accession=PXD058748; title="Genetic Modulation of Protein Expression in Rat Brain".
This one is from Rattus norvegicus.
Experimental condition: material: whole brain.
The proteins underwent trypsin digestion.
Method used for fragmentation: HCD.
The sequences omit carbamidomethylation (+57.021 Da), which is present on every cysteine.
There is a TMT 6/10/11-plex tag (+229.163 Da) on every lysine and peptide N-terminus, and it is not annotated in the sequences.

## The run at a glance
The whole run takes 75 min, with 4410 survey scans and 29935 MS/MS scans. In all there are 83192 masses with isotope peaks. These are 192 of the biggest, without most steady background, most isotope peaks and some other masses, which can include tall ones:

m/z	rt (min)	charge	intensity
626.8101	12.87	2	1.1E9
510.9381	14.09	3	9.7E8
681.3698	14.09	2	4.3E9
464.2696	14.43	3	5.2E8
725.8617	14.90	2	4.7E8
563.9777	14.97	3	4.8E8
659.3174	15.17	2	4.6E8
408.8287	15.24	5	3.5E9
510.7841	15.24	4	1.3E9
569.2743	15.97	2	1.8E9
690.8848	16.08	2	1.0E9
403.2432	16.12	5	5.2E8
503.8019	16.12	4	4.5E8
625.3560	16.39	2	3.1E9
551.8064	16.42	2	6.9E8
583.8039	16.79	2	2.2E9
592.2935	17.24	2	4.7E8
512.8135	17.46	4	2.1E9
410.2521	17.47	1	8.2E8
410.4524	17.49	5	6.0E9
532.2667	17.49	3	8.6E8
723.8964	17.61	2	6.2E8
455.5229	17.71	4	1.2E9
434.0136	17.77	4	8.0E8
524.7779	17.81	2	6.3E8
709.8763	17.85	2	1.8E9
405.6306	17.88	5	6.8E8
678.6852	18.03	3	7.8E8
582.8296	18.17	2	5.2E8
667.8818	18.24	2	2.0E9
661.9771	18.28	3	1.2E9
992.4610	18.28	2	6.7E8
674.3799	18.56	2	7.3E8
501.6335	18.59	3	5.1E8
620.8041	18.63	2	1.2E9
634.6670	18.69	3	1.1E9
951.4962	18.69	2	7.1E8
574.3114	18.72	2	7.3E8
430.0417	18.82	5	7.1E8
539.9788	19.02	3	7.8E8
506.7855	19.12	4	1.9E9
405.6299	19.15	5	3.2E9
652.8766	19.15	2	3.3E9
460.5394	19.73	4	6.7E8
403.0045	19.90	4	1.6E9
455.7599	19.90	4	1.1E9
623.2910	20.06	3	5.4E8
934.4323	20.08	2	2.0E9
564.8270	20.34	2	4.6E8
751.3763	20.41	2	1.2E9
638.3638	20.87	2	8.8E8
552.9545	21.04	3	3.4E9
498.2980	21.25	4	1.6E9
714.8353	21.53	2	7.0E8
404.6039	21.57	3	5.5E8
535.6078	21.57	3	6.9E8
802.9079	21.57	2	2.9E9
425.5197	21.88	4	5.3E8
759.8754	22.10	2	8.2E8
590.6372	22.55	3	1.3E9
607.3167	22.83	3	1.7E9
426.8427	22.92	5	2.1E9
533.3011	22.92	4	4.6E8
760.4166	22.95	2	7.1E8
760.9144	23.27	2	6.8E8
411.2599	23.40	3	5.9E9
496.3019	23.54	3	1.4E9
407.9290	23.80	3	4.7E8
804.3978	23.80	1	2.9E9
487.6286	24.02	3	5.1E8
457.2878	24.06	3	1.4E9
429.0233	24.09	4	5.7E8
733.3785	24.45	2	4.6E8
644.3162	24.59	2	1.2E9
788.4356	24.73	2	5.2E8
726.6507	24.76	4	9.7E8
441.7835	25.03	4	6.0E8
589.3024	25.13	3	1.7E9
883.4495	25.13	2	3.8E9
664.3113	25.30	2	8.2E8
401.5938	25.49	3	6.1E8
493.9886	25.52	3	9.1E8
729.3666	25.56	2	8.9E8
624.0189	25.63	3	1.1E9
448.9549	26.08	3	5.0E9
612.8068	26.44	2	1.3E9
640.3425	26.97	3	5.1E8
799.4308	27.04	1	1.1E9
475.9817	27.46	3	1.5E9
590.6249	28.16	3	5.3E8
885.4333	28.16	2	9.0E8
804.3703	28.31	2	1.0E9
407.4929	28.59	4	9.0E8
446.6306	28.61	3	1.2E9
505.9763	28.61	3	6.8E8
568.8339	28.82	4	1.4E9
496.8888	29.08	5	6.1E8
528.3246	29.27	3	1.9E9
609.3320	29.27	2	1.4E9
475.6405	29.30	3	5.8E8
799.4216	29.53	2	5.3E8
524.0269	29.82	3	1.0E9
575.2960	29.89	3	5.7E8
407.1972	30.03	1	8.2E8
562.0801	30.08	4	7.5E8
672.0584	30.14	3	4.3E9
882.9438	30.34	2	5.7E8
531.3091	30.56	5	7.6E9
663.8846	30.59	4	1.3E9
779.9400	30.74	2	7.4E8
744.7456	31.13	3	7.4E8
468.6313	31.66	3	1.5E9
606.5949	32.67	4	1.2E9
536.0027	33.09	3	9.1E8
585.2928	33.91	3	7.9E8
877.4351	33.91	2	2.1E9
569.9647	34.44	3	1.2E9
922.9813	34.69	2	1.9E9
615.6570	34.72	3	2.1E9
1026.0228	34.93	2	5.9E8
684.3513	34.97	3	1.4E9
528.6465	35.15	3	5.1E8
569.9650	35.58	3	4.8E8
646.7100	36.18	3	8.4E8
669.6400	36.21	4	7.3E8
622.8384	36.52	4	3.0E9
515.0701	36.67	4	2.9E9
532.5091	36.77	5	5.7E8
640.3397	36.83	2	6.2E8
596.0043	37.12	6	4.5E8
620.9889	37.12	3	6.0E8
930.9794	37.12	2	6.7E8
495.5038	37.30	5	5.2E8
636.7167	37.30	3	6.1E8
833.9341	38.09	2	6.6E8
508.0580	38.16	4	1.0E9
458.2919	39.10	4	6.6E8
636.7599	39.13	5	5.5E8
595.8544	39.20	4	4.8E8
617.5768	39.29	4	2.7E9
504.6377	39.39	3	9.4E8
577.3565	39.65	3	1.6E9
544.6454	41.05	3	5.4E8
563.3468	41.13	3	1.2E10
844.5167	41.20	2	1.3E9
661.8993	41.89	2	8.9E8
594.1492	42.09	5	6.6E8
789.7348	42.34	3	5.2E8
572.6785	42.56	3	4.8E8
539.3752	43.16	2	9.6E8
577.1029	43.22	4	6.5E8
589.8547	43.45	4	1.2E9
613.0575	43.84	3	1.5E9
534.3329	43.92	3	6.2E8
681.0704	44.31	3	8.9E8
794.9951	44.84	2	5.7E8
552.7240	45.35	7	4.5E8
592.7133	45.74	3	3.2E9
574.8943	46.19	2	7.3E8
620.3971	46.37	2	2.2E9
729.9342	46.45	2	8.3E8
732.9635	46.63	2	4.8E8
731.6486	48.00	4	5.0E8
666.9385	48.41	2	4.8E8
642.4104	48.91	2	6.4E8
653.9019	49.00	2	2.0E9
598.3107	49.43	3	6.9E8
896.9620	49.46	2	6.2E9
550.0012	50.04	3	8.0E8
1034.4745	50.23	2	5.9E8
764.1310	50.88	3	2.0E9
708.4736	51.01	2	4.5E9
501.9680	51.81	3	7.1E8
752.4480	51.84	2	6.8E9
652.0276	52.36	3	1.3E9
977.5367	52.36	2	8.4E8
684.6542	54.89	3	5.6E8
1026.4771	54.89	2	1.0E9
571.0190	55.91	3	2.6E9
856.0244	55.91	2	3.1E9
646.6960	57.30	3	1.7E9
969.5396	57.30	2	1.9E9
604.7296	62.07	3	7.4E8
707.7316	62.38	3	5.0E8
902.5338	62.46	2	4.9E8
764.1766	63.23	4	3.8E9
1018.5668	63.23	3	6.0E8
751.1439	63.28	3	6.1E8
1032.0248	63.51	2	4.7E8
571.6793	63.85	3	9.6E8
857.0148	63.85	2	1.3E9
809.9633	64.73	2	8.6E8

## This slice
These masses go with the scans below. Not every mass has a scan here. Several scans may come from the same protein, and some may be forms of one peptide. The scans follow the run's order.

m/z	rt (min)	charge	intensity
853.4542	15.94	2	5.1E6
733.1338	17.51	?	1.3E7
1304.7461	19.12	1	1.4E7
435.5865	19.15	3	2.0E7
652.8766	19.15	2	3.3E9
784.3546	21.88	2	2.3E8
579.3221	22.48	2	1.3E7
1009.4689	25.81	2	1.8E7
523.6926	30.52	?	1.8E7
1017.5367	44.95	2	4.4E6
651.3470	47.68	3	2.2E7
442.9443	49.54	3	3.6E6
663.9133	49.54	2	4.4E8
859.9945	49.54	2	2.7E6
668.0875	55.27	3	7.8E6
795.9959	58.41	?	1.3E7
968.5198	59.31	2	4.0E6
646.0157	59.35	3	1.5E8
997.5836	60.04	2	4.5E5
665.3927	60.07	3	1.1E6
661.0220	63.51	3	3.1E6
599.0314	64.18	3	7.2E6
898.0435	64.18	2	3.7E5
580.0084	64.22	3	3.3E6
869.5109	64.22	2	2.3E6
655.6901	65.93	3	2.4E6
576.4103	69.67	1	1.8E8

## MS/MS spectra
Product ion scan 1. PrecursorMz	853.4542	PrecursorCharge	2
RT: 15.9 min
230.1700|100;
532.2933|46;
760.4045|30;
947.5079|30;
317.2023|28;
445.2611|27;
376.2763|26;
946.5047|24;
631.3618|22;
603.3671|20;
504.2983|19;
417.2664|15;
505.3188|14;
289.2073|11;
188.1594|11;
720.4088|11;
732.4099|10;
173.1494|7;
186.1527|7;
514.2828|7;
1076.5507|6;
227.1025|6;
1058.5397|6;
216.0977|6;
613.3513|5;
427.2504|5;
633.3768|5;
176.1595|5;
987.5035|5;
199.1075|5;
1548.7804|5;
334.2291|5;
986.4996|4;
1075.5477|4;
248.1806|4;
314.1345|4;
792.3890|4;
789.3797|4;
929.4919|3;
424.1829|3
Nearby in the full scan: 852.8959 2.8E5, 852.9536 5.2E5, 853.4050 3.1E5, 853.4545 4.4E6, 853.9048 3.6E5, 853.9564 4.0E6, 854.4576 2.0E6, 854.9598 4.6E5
Possible identities:
- SQSVEPESQEK | very strong
From: Pre-mRNA-splicing factor 38B (Prpf38b, Q6AXY7)
Assignments:
230.1700|100 tag ion;
532.2933|46 b3+;
760.4045|30 b5+;
947.5079|30 unknown;
317.2023|28 b1+;
445.2611|27 b2+;
376.2763|26 y1+;
946.5047|24 y6+;
631.3618|22 b4+;
603.3671|20 a4+;
504.2983|19 a3+;
417.2664|15 a2+;
505.3188|14 y2+;
289.2073|11 a1+;
188.1594|11 unknown;
720.4088|11 y4+;
732.4099|10 a5+;
173.1494|7 unknown;
186.1527|7 unknown;
514.2828|7 b3-H2O+;
1076.5507|6 unknown;
227.1025|6 int EP;
1058.5397|6 unknown;
216.0977|6 int QS;
613.3513|5 b4-H2O+;
427.2504|5 b2-H2O+;
633.3768|5 y3+;
176.1595|5 unknown;
987.5035|5 b7+ iso1;
199.1075|5 int EP-CO;
1548.7804|5 unknown;
334.2291|5 unknown;
986.4996|4 b7+;
1075.5477|4 y7+;
248.1806|4 unknown;
314.1345|4 int PES;
792.3890|4 unknown;
789.3797|4 unknown;
929.4919|3 unknown;
424.1829|3 unknown

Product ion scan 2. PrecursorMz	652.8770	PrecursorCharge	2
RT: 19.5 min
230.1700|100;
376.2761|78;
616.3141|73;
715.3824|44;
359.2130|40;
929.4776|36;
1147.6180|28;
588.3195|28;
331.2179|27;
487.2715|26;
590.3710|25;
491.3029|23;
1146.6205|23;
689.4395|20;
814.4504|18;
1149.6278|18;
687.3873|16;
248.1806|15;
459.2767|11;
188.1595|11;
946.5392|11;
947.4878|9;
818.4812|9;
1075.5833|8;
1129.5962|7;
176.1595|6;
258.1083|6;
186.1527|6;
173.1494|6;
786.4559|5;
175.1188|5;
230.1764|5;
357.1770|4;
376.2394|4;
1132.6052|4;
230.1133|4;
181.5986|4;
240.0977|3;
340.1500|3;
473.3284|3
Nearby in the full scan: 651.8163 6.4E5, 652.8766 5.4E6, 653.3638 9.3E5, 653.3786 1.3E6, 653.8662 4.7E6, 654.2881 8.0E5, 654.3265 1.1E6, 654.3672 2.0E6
Possible identities:
- EQEVVDK | very strong
From: Protein S100-B (S100b, P04631)
Assignments:
230.1700|100 tag ion;
376.2761|78 y1+;
616.3141|73 b3+;
715.3824|44 b4+;
359.2130|40 b1+;
929.4776|36 b6+;
1147.6180|28 unknown;
588.3195|28 a3+;
331.2179|27 a1+;
487.2715|26 b2+;
590.3710|25 y3+;
491.3029|23 y2+;
1146.6205|23 unknown;
689.4395|20 y4+;
814.4504|18 b5+;
1149.6278|18 unknown;
687.3873|16 a4+;
248.1806|15 unknown;
459.2767|11 a2+;
188.1595|11 unknown;
946.5392|11 y6+;
947.4878|9 unknown;
818.4812|9 y5+;
1075.5833|8 unknown;
1129.5962|7 unknown;
176.1595|6 unknown;
258.1083|6 int QE;
186.1527|6 unknown;
173.1494|6 unknown;
786.4559|5 a5+;
175.1188|5 unknown;
230.1764|5 unknown;
357.1770|4 int QEV;
376.2394|4 unknown;
1132.6052|4 unknown;
230.1133|4 int QE-CO;
181.5986|4 unknown;
240.0977|3 int QE-H2O;
340.1500|3 unknown;
473.3284|3 unknown

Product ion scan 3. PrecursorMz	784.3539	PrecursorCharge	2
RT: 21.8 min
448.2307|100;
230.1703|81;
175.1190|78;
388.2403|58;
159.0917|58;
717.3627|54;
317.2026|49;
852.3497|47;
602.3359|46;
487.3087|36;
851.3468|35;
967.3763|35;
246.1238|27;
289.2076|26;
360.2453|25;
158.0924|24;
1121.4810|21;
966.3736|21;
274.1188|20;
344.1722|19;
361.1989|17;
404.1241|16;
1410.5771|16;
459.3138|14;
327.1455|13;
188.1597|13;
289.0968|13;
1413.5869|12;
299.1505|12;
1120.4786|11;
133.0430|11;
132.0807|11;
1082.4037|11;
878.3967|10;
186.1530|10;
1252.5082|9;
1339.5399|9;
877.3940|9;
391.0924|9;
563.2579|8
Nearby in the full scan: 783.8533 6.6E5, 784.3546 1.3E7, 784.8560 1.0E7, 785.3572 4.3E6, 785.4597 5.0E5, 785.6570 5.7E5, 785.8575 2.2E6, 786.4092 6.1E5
Possible identities:
- SAVDDCQDSWR | very strong
From: 6-phosphogluconate dehydrogenase, decarboxylating (Q7TP11)
Assignments:
448.2307|100 y3+;
230.1703|81 tag ion;
175.1190|78 y1+;
388.2403|58 b2+;
159.0917|58 immonium W;
717.3627|54 b5+;
317.2026|49 b1+;
852.3497|47 unknown;
602.3359|46 b4+;
487.3087|36 b3+;
851.3468|35 y6+;
967.3763|35 unknown;
246.1238|27 int SW-CO;
289.2076|26 a1+;
360.2453|25 a2+;
158.0924|24 y1-NH3+;
1121.4810|21 unknown;
966.3736|21 y7+;
274.1188|20 int SW;
344.1722|19 y2-NH3+;
361.1989|17 y2+;
404.1241|16 int DCQ;
1410.5771|16 unknown;
459.3138|14 a3+;
327.1455|13 unknown;
188.1597|13 unknown;
289.0968|13 int CQ;
1413.5869|12 unknown;
299.1505|12 unknown;
1120.4786|11 b8+;
133.0430|11 immonium C(cam);
132.0807|11 unknown;
1082.4037|11 unknown;
878.3967|10 b6+ iso1;
186.1530|10 unknown;
1252.5082|9 unknown;
1339.5399|9 unknown;
877.3940|9 b6+;
391.0924|9 int DDC;
563.2579|8 y4+

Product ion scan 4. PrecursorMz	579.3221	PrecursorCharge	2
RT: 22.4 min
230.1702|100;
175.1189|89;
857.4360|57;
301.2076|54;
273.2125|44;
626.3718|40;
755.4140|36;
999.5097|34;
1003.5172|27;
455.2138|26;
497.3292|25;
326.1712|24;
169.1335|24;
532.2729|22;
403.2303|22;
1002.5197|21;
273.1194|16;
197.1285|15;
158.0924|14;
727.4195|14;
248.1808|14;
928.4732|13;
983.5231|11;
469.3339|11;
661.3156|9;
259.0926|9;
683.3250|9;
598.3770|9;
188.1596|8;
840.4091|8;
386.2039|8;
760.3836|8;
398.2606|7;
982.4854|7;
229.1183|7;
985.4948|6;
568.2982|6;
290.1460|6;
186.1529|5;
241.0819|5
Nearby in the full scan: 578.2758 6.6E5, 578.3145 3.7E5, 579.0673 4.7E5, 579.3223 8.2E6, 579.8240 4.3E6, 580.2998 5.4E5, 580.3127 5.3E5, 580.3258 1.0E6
Possible identities:
- APVEELDR | very strong
From: Kalirin (Kalrn, P97924)
Assignments:
230.1702|100 tag ion;
175.1189|89 y1+;
857.4360|57 y7+;
301.2076|54 b1+;
273.2125|44 a1+;
626.3718|40 b4+;
755.4140|36 b5+;
999.5097|34 unknown;
1003.5172|27 unknown;
455.2138|26 int PVEE;
497.3292|25 b3+;
326.1712|24 int PVE;
169.1335|24 int PV-CO;
532.2729|22 y4+;
403.2303|22 y3+;
1002.5197|21 unknown;
273.1194|16 y2-NH3+;
197.1285|15 int PV;
158.0924|14 y1-NH3+;
727.4195|14 a5+;
248.1808|14 unknown;
928.4732|13 unknown;
983.5231|11 b7+;
469.3339|11 a3+;
661.3156|9 y5+;
259.0926|9 int EE;
683.3250|9 int PVEELD;
598.3770|9 a4+;
188.1596|8 unknown;
840.4091|8 y7-NH3+;
386.2039|8 y3-NH3+;
760.3836|8 y6+;
398.2606|7 b2+;
982.4854|7 unknown;
229.1183|7 int VE;
985.4948|6 unknown;
568.2982|6 int PVEEL;
290.1460|6 y2+;
186.1529|5 unknown;
241.0819|5 int EE-H2O

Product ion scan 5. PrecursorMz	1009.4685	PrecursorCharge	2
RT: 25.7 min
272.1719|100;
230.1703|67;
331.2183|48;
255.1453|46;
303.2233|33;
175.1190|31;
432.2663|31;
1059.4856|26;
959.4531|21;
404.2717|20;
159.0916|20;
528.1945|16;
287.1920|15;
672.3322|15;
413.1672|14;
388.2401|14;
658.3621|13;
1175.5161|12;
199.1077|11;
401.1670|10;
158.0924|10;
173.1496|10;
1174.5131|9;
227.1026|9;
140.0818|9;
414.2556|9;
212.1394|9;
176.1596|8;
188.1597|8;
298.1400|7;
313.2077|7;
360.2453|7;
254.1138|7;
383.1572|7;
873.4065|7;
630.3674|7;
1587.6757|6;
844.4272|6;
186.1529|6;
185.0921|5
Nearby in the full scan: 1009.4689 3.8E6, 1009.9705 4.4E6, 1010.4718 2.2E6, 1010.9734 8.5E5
Possible identities:
- TTPEADDWSNPSSEPR | very strong
From: Protein-serine/threonine kinase (Pdk3, A6IPZ9)
Assignments:
272.1719|100 y2+;
230.1703|67 tag ion;
331.2183|48 b1+;
255.1453|46 y2-NH3+;
303.2233|33 a1+;
175.1190|31 y1+;
432.2663|31 b2+;
1059.4856|26 y9+;
959.4531|21 b7+;
404.2717|20 a2+;
159.0916|20 immonium W;
528.1945|16 int PEADD;
287.1920|15 unknown;
672.3322|15 y6+;
413.1672|14 int PEAD;
388.2401|14 unknown;
658.3621|13 b4+;
1175.5161|12 y10+ iso1;
199.1077|11 int TP;
401.1670|10 int PSSE;
158.0924|10 y1-NH3+;
173.1496|10 unknown;
1174.5131|9 y10+;
227.1026|9 int PE;
140.0818|9 unknown;
414.2556|9 b2-H2O+;
212.1394|9 unknown;
176.1596|8 unknown;
188.1597|8 unknown;
298.1400|7 int PEA;
313.2077|7 unknown;
360.2453|7 unknown;
254.1138|7 unknown;
383.1572|7 unknown;
873.4065|7 y8+;
630.3674|7 a4+;
1587.6757|6 unknown;
844.4272|6 b6+;
186.1529|6 unknown;
185.0921|5 int PS

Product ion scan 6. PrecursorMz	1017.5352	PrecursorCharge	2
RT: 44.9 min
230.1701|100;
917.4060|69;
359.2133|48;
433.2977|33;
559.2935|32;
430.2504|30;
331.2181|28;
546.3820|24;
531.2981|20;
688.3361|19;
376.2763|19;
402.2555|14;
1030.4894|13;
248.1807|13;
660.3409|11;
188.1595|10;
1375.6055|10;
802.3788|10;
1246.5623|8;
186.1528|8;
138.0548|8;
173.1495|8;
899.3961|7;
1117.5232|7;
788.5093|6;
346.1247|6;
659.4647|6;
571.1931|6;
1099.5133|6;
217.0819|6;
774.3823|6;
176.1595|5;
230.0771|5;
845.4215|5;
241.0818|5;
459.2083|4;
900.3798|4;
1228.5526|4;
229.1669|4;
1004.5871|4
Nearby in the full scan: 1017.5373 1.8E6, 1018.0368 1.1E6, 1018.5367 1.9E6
Possible identities:
- EAEENDLSEEILGK | very strong
From: DLG associated protein 2 (Dlgap2, A0A0G2JUI3)
Assignments:
230.1701|100 tag ion;
917.4060|69 b6+;
359.2133|48 b1+;
433.2977|33 y2+;
559.2935|32 b3+;
430.2504|30 b2+;
331.2181|28 a1+;
546.3820|24 y3+;
531.2981|20 a3+;
688.3361|19 b4+;
376.2763|19 y1+;
402.2555|14 a2+;
1030.4894|13 b7+;
248.1807|13 unknown;
660.3409|11 a4+;
188.1595|10 unknown;
1375.6055|10 b10+;
802.3788|10 b5+;
1246.5623|8 b9+;
186.1528|8 unknown;
138.0548|8 unknown;
173.1495|8 unknown;
899.3961|7 b6-H2O+;
1117.5232|7 b8+;
788.5093|6 y5+;
346.1247|6 int SEE;
659.4647|6 y4+;
571.1931|6 unknown;
1099.5133|6 b8-H2O+;
217.0819|6 int SE;
774.3823|6 a5+;
176.1595|5 unknown;
230.0771|5 int ND;
845.4215|5 unknown;
241.0818|5 unknown;
459.2083|4 int LSEE;
900.3798|4 b6-NH3+;
1228.5526|4 b9-H2O+;
229.1669|4 unknown;
1004.5871|4 y7+

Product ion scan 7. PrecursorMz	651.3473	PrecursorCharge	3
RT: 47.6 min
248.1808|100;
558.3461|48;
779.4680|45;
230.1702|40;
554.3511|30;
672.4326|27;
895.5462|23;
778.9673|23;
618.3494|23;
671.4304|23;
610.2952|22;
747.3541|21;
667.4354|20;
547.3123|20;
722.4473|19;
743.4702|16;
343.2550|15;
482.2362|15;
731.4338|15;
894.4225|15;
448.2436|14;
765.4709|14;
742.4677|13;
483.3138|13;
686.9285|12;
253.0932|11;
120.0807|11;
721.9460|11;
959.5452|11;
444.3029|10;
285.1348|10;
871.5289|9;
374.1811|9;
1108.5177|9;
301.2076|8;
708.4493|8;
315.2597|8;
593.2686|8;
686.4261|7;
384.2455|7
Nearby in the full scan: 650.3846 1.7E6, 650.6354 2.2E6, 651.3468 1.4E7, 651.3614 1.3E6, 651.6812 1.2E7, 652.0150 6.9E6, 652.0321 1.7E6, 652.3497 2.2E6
Possible identities:
- AM[+15.9949]VALIDVFHQYSGR | very strong
From: Protein S100-B (S100b, P04631)
Assignments:
248.1808|100 unknown;
558.3461|48 unknown;
779.4680|45 unknown;
230.1702|40 tag ion;
554.3511|30 b4-CH4SO+;
672.4326|27 unknown;
895.5462|23 b7-CH4SO+;
778.9673|23 unknown;
618.3494|23 b4+;
671.4304|23 unknown;
610.2952|22 y5+;
747.3541|21 y6+;
667.4354|20 b5-CH4SO+;
547.3123|20 b3+;
722.4473|19 unknown;
743.4702|16 unknown;
343.2550|15 unknown;
482.2362|15 y4+;
731.4338|15 b5+;
894.4225|15 y7+;
448.2436|14 b2+;
765.4709|14 unknown;
742.4677|13 unknown;
483.3138|13 b3-CH4SO+;
686.9285|12 unknown;
253.0932|11 unknown;
120.0807|11 immonium F;
721.9460|11 unknown;
959.5452|11 b7+;
444.3029|10 unknown;
285.1348|10 unknown;
871.5289|9 unknown;
374.1811|9 y6++;
1108.5177|9 y9+;
301.2076|8 b1+;
708.4493|8 unknown;
315.2597|8 unknown;
593.2686|8 y5-NH3+;
686.4261|7 unknown;
384.2455|7 b2-CH4SO+

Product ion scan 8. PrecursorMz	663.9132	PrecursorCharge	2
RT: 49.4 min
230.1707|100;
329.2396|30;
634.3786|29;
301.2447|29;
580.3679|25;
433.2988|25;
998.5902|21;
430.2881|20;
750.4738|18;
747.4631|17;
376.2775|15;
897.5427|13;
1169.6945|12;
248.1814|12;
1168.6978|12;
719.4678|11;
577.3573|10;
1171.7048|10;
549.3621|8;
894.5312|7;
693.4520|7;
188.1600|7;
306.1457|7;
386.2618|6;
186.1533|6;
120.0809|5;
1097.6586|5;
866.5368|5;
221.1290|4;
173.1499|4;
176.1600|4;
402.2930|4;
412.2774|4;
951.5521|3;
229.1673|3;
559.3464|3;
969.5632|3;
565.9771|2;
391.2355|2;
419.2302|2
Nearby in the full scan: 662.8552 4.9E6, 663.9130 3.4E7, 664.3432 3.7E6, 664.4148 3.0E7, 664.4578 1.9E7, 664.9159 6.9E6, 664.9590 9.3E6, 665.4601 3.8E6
Possible identities:
- VTFGLFGK | very strong
From: Peptidyl-prolyl cis-trans isomerase B (Ppib, P24368)
Assignments:
230.1707|100 tag ion;
329.2396|30 b1+;
634.3786|29 b4+;
301.2447|29 a1+;
580.3679|25 y3+;
433.2988|25 y2+;
998.5902|21 y7+;
430.2881|20 b2+;
750.4738|18 y5+;
747.4631|17 b5+;
376.2775|15 y1+;
897.5427|13 y6+;
1169.6945|12 unknown;
248.1814|12 unknown;
1168.6978|12 unknown;
719.4678|11 a5+;
577.3573|10 b3+;
1171.7048|10 unknown;
549.3621|8 a3+;
894.5312|7 b6+;
693.4520|7 y4+;
188.1600|7 unknown;
306.1457|7 int TFG;
386.2618|6 unknown;
186.1533|6 unknown;
120.0809|5 immonium F;
1097.6586|5 unknown;
866.5368|5 a6+;
221.1290|4 unknown;
173.1499|4 unknown;
176.1600|4 unknown;
402.2930|4 a2+;
412.2774|4 b2-H2O+;
951.5521|3 b7+;
229.1673|3 unknown;
559.3464|3 b3-H2O+;
969.5632|3 unknown;
565.9771|2 unknown;
391.2355|2 unknown;
419.2302|2 int TFGL

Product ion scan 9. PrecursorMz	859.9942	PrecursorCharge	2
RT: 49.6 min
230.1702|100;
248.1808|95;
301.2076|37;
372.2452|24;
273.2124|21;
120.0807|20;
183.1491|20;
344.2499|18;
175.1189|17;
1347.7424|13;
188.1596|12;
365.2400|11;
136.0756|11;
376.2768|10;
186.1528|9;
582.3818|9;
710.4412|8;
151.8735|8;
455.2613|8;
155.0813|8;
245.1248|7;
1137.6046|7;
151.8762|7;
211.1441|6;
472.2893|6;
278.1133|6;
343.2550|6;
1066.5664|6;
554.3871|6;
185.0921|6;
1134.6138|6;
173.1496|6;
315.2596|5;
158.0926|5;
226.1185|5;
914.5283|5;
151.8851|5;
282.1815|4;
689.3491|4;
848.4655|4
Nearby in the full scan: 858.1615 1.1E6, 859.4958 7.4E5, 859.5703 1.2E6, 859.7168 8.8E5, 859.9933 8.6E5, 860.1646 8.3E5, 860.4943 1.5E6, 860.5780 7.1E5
Possible identities:
- AAPLAGFGYGLPISR | very strong
From: Protein-serine/threonine kinase (Pdk3, A6IPZ9)
Assignments:
230.1702|100 tag ion;
248.1808|95 unknown;
301.2076|37 b1+;
372.2452|24 b2+;
273.2124|21 a1+;
120.0807|20 immonium F;
183.1491|20 unknown;
344.2499|18 a2+;
175.1189|17 y1+;
1347.7424|13 y13+;
188.1596|12 unknown;
365.2400|11 unknown;
136.0756|11 immonium Y;
376.2768|10 unknown;
186.1528|9 unknown;
582.3818|9 b4+;
710.4412|8 b6+;
151.8735|8 unknown;
455.2613|8 y4-NH3+;
155.0813|8 unknown;
245.1248|7 y2-NH3+;
1137.6046|7 y11+;
151.8762|7 unknown;
211.1441|6 unknown;
472.2893|6 y4+;
278.1133|6 int GYG;
343.2550|6 unknown;
1066.5664|6 y10+;
554.3871|6 a4+;
185.0921|6 unknown;
1134.6138|6 b10+;
173.1496|6 unknown;
315.2596|5 unknown;
158.0926|5 y1-NH3+;
226.1185|5 unknown;
914.5283|5 b8+;
151.8851|5 unknown;
282.1815|4 int APL;
689.3491|4 unknown;
848.4655|4 unknown

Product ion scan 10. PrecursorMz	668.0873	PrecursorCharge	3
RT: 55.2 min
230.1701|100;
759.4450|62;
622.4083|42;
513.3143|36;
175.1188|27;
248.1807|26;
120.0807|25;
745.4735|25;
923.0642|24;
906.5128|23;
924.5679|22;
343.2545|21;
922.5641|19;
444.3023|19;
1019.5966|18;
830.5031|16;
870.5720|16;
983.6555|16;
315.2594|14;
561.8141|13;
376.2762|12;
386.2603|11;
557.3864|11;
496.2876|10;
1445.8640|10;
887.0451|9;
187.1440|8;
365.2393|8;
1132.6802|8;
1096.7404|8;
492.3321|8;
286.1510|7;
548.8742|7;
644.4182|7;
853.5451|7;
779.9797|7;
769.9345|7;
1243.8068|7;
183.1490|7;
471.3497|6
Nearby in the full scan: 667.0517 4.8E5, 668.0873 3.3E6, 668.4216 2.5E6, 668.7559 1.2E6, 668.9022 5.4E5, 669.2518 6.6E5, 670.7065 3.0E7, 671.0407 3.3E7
Possible identities:
- LTLSDFLIKPIQR | very strong
From: Kalirin (Kalrn, P97924)
Assignments:
230.1701|100 tag ion;
759.4450|62 b5+;
622.4083|42 y8++;
513.3143|36 y4+;
175.1188|27 y1+;
248.1807|26 unknown;
120.0807|25 immonium F;
745.4735|25 b9++;
923.0642|24 unknown;
906.5128|23 b6+;
924.5679|22 unknown;
343.2545|21 b1+;
922.5641|19 unknown;
444.3023|19 b2+;
1019.5966|18 b7+;
830.5031|16 y12++;
870.5720|16 y5+;
983.6555|16 y6+;
315.2594|14 a1+;
561.8141|13 unknown;
376.2762|12 unknown;
386.2603|11 unknown;
557.3864|11 b3+;
496.2876|10 y4-NH3+;
1445.8640|10 y10+;
887.0451|9 unknown;
187.1440|8 unknown;
365.2393|8 unknown;
1132.6802|8 b8+;
1096.7404|8 y7+;
492.3321|8 y6++;
286.1510|7 y2-NH3+;
548.8742|7 y7++;
644.4182|7 b4+;
853.5451|7 y5-NH3+;
779.9797|7 y11++;
769.9345|7 unknown;
1243.8068|7 y8+;
183.1490|7 unknown;
471.3497|6 int IK

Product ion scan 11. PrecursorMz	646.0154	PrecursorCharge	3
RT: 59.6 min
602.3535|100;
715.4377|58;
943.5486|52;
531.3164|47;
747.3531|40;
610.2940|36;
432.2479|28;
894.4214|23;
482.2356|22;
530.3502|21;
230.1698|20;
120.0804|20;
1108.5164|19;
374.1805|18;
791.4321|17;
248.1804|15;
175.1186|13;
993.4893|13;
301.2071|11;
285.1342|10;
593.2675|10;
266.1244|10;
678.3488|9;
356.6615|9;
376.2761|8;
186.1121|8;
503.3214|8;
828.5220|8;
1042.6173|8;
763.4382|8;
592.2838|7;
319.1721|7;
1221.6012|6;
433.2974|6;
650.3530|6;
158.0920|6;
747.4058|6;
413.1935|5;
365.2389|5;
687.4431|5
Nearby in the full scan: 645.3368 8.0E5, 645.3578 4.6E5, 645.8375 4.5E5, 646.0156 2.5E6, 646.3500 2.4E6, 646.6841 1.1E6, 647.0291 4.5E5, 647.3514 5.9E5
Against scan 7, this peptide measures about 16.00 Da lighter. The peaks in common include scan 7's b1+, y4+, y5+, y6+, y6++, y7+ and y9+. Shifted by that mass: that scan's b2+ to 432.2479, b3+ to 531.3164, b4+ to 602.3535, b5+ to 715.4377, b7+ to 943.5486.
Possible identities:
- AMVALIDVFHQYSGR | very strong
From: Protein S100-B (S100b, P04631)
Assignments:
602.3535|100 b4+;
715.4377|58 b5+;
943.5486|52 b7+;
531.3164|47 b3+;
747.3531|40 y6+;
610.2940|36 y5+;
432.2479|28 b2+;
894.4214|23 y7+;
482.2356|22 y4+;
530.3502|21 unknown;
230.1698|20 tag ion;
120.0804|20 immonium F;
1108.5164|19 y9+;
374.1805|18 y6++;
791.4321|17 unknown;
248.1804|15 unknown;
175.1186|13 y1+;
993.4893|13 y8+;
301.2071|11 b1+;
285.1342|10 int FH;
593.2675|10 y5-NH3+;
266.1244|10 int HQ;
678.3488|9 unknown;
356.6615|9 unknown;
376.2761|8 unknown;
186.1121|8 unknown;
503.3214|8 a3+;
828.5220|8 b6+;
1042.6173|8 b8+;
763.4382|8 unknown;
592.2838|7 y5-H2O+;
319.1721|7 y3+;
1221.6012|6 y10+;
433.2974|6 unknown;
650.3530|6 unknown;
158.0920|6 y1-NH3+;
747.4058|6 unknown;
413.1935|5 int FHQ;
365.2389|5 unknown;
687.4431|5 a5+

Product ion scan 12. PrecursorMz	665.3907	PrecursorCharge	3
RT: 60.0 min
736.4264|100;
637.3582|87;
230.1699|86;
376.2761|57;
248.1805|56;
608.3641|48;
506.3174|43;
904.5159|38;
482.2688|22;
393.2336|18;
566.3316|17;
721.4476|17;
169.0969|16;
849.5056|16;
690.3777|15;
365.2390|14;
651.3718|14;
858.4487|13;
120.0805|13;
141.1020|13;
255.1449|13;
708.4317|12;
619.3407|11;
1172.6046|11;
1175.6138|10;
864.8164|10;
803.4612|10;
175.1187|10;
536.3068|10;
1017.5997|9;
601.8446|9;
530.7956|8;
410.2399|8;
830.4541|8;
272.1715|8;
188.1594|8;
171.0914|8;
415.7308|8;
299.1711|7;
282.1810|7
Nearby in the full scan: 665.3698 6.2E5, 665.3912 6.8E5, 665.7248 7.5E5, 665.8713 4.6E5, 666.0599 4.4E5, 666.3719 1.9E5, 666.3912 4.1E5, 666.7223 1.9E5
Possible identities:
- YLMVPALQGALTMK | very strong
From: Immunoglobulin-binding protein 1 (Igbp1, O08836)
Assignments:
736.4264|100 b4+;
637.3582|87 b3+;
230.1699|86 tag ion;
376.2761|57 y1+;
248.1805|56 unknown;
608.3641|48 y3+;
506.3174|43 b2+;
904.5159|38 b6+;
482.2688|22 unknown;
393.2336|18 b1+;
566.3316|17 unknown;
721.4476|17 y4+;
169.0969|16 int PA;
849.5056|16 y6+;
690.3777|15 unknown;
365.2390|14 a1+;
651.3718|14 unknown;
858.4487|13 unknown;
120.0805|13 unknown;
141.1020|13 int PA-CO;
255.1449|13 unknown;
708.4317|12 a4+;
619.3407|11 unknown;
1172.6046|11 unknown;
1175.6138|10 unknown;
864.8164|10 unknown;
803.4612|10 unknown;
175.1187|10 unknown;
536.3068|10 unknown;
1017.5997|9 b7+;
601.8446|9 unknown;
530.7956|8 unknown;
410.2399|8 int PALQ;
830.4541|8 unknown;
272.1715|8 unknown;
188.1594|8 unknown;
171.0914|8 unknown;
415.7308|8 unknown;
299.1711|7 int LQG;
282.1810|7 int PAL

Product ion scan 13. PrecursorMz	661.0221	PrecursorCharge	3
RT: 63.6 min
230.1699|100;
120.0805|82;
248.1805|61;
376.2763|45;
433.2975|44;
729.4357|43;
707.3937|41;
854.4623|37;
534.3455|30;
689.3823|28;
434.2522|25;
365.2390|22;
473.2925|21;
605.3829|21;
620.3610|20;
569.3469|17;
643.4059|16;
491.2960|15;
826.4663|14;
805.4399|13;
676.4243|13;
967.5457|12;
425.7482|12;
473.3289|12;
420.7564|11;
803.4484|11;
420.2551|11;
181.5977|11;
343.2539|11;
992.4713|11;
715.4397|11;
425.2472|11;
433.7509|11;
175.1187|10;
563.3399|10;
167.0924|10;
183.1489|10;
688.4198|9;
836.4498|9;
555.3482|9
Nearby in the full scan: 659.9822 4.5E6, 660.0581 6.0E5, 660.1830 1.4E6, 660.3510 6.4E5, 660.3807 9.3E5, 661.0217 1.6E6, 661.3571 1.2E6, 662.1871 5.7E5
Possible identities:
- GSVFSFLFDM[+15.9949]ATGK | very strong
From: WD repeat domain 13 (Wdr13, G3V6Q3)
Assignments:
230.1699|100 tag ion;
120.0805|82 immonium F;
248.1805|61 unknown;
376.2763|45 y1+;
433.2975|44 y2+;
729.4357|43 unknown;
707.3937|41 b5+;
854.4623|37 b6+;
534.3455|30 y3+;
689.3823|28 b5-H2O+;
434.2522|25 unknown;
365.2390|22 unknown;
473.2925|21 b3+;
605.3829|21 y4+;
620.3610|20 b4+;
569.3469|17 unknown;
643.4059|16 unknown;
491.2960|15 unknown;
826.4663|14 a6+;
805.4399|13 unknown;
676.4243|13 unknown;
967.5457|12 b7+;
425.7482|12 unknown;
473.3289|12 unknown;
420.7564|11 unknown;
803.4484|11 y6-CH4SO+;
420.2551|11 unknown;
181.5977|11 unknown;
343.2539|11 unknown;
992.4713|11 unknown;
715.4397|11 unknown;
425.2472|11 unknown;
433.7509|11 unknown;
175.1187|10 unknown;
563.3399|10 unknown;
167.0924|10 unknown;
183.1489|10 unknown;
688.4198|9 y5-CH4SO+;
836.4498|9 b6-H2O+;
555.3482|9 unknown

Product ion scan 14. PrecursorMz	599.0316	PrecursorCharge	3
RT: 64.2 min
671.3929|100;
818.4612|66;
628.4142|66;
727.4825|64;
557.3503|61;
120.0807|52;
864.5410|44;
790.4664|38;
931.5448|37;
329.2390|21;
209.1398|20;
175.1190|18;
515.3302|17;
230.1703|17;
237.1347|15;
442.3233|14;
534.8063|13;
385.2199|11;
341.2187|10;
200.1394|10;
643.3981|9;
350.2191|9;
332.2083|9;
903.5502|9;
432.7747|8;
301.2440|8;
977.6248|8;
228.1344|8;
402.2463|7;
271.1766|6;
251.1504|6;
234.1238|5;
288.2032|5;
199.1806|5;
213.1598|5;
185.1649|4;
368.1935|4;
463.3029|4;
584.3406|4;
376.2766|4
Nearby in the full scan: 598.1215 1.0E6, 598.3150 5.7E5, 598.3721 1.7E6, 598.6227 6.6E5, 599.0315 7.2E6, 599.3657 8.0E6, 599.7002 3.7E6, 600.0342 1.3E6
Possible identities:
- VLDNFLHVLINIR | very strong
From: Protein-serine/threonine kinase (Pdk3, A6IPZ9)
Assignments:
671.3929|100 b4+;
818.4612|66 b5+;
628.4142|66 y5+;
727.4825|64 y6+;
557.3503|61 b3+;
120.0807|52 immonium F;
864.5410|44 y7+;
790.4664|38 a5+;
931.5448|37 b6+;
329.2390|21 b1+;
209.1398|20 int HV-CO;
175.1190|18 y1+;
515.3302|17 y4+;
230.1703|17 tag ion;
237.1347|15 int HV;
442.3233|14 b2+;
534.8063|13 b7++;
385.2199|11 y3-NH3+;
341.2187|10 int LIN;
200.1394|10 int IN-CO;
643.3981|9 a4+;
350.2191|9 int LHV;
332.2083|9 unknown;
903.5502|9 a6+;
432.7747|8 y7++;
301.2440|8 a1+;
977.6248|8 y8+;
228.1344|8 int IN;
402.2463|7 y3+;
271.1766|6 y2-NH3+;
251.1504|6 int LH;
234.1238|5 unknown;
288.2032|5 y2+;
199.1806|5 unknown;
213.1598|5 int VL;
185.1649|4 int VL-CO;
368.1935|4 unknown;
463.3029|4 int LHVL;
584.3406|4 b8++;
376.2766|4 unknown

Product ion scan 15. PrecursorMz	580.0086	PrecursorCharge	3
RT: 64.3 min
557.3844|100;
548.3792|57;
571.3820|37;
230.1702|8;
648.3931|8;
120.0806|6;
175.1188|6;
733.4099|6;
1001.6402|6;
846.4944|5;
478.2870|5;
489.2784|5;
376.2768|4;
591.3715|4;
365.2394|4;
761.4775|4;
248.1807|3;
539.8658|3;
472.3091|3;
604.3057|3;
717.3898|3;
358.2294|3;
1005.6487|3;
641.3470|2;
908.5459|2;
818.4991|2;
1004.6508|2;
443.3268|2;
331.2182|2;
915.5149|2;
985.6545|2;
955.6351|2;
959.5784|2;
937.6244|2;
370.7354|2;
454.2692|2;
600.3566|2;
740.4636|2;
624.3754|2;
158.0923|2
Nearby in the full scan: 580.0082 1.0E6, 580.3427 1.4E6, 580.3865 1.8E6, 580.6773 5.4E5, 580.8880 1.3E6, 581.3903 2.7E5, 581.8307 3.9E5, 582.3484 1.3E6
Possible identities:
- TFIGIFLIDGVTGR | very strong
From: ER membrane protein complex subunit 1 (Emc1, A0A8I5ZYA8)
Assignments:
557.3844|100 unknown;
548.3792|57 unknown;
571.3820|37 unknown;
230.1702|8 tag ion;
648.3931|8 b4+;
120.0806|6 immonium F;
175.1188|6 y1+;
733.4099|6 unknown;
1001.6402|6 unknown;
846.4944|5 unknown;
478.2870|5 b2+;
489.2784|5 y5+;
376.2768|4 unknown;
591.3715|4 b3+;
365.2394|4 unknown;
761.4775|4 b5+;
248.1807|3 unknown;
539.8658|3 unknown;
472.3091|3 unknown;
604.3057|3 y6+;
717.3898|3 y7+;
358.2294|3 unknown;
1005.6487|3 unknown;
641.3470|2 unknown;
908.5459|2 b6+;
818.4991|2 unknown;
1004.6508|2 unknown;
443.3268|2 unknown;
331.2182|2 b1+;
915.5149|2 unknown;
985.6545|2 unknown;
955.6351|2 unknown;
959.5784|2 unknown;
937.6244|2 unknown;
370.7354|2 unknown;
454.2692|2 unknown;
600.3566|2 unknown;
740.4636|2 unknown;
624.3754|2 unknown;
158.0923|2 y1-NH3+

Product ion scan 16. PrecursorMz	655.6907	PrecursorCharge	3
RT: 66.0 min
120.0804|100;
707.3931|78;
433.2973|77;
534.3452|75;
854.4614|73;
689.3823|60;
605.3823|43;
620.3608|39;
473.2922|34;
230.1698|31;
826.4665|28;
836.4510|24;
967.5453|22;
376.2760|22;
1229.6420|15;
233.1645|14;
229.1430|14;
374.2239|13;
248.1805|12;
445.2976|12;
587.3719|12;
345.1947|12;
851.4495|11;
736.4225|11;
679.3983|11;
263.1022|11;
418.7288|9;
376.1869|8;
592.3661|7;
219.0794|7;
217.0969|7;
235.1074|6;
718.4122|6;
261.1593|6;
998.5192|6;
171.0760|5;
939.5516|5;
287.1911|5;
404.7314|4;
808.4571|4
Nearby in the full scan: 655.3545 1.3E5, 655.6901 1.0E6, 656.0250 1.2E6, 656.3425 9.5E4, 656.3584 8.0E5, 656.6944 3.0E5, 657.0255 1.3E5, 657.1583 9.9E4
Relative to scan 13, the neutral mass is about 15.99 Da lighter. The peaks in common include scan 13's b4+, b5+, b6+, b7+, y1+, y2+, y3+ and y4+.
Possible identities:
- GSVFSFLFDMATGK | very strong
From: WD repeat domain 13 (Wdr13, G3V6Q3)
Assignments:
120.0804|100 immonium F;
707.3931|78 b5+;
433.2973|77 y2+;
534.3452|75 y3+;
854.4614|73 b6+;
689.3823|60 b5-H2O+;
605.3823|43 y4+;
620.3608|39 b4+;
473.2922|34 b3+;
230.1698|31 tag ion;
826.4665|28 a6+;
836.4510|24 b6-H2O+;
967.5453|22 b7+;
376.2760|22 y1+;
1229.6420|15 b9+;
233.1645|14 int FL-CO;
229.1430|14 unknown;
374.2239|13 b2+;
248.1805|12 unknown;
445.2976|12 a3+;
587.3719|12 y4-H2O+;
345.1947|12 unknown;
851.4495|11 y6+;
736.4225|11 y5+;
679.3983|11 a5+;
263.1022|11 int FD;
418.7288|9 unknown;
376.1869|8 int LFD;
592.3661|7 a4+;
219.0794|7 unknown;
217.0969|7 int FS-H2O;
235.1074|6 int FS;
718.4122|6 y5-H2O+;
261.1593|6 int FL;
998.5192|6 y7+;
171.0760|5 unknown;
939.5516|5 a7+;
287.1911|5 b1+;
404.7314|4 unknown;
808.4571|4 unknown

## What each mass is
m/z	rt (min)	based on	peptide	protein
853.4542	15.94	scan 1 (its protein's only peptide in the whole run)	SQSVEPESQEK	Prpf38b (rests on one peptide)
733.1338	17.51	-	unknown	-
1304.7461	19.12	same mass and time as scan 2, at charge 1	EQEVVDK	S100b
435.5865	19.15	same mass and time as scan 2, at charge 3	EQEVVDK	S100b
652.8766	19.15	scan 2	EQEVVDK	S100b
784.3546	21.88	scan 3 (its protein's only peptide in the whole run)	SAVDDCQDSWR	6-phosphogluconate dehydrogenase, decarboxylating (Q7TP11) (rests on one peptide)
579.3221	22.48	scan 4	APVEELDR	Kalrn
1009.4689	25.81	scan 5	TTPEADDWSNPSSEPR	Pdk3
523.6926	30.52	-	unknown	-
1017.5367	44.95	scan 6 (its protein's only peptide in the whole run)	EAEENDLSEEILGK	Dlgap2 (rests on one peptide)
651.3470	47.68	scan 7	AM[+15.9949]VALIDVFHQYSGR	S100b
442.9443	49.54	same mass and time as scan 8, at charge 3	VTFGLFGK	Ppib
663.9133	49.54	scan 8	VTFGLFGK	Ppib
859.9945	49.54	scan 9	AAPLAGFGYGLPISR	Pdk3
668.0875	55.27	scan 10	LTLSDFLIKPIQR	Kalrn
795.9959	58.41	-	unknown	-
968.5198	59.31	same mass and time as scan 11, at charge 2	AMVALIDVFHQYSGR	S100b
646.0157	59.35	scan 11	AMVALIDVFHQYSGR	S100b
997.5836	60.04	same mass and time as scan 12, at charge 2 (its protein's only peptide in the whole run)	YLMVPALQGALTMK	Igbp1 (rests on one peptide)
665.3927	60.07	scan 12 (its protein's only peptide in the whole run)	YLMVPALQGALTMK	Igbp1 (rests on one peptide)
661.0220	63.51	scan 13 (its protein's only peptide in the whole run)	GSVFSFLFDM[+15.9949]ATGK	Wdr13 (rests on one peptide)
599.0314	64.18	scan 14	VLDNFLHVLINIR	Pdk3
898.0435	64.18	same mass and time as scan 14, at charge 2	VLDNFLHVLINIR	Pdk3
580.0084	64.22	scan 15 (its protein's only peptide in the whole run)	TFIGIFLIDGVTGR	Emc1 (rests on one peptide)
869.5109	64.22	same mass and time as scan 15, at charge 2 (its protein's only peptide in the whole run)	TFIGIFLIDGVTGR	Emc1 (rests on one peptide)
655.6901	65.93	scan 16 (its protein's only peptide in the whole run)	GSVFSFLFDMATGK	Wdr13 (rests on one peptide)
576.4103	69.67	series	likely an ethoxylated polymer, in a series with steps of C2H4O	-

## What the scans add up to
- Scans 2, 7 and 11: 2 peptides of Protein S100-B (S100b, P04631). These scans cover residues 7-21 and 50-56 of its 92 residues.
- Scans 4 and 10: 2 peptides of Kalirin (Kalrn, P97924). These scans cover residues 222-229 and 2022-2034 of its 2959 residues.
- Scans 5, 9 and 14: 3 peptides of Protein-serine/threonine kinase (Pdk3, A6IPZ9). These scans cover residues 104-116, 318-332 and 382-397 of its 415 residues.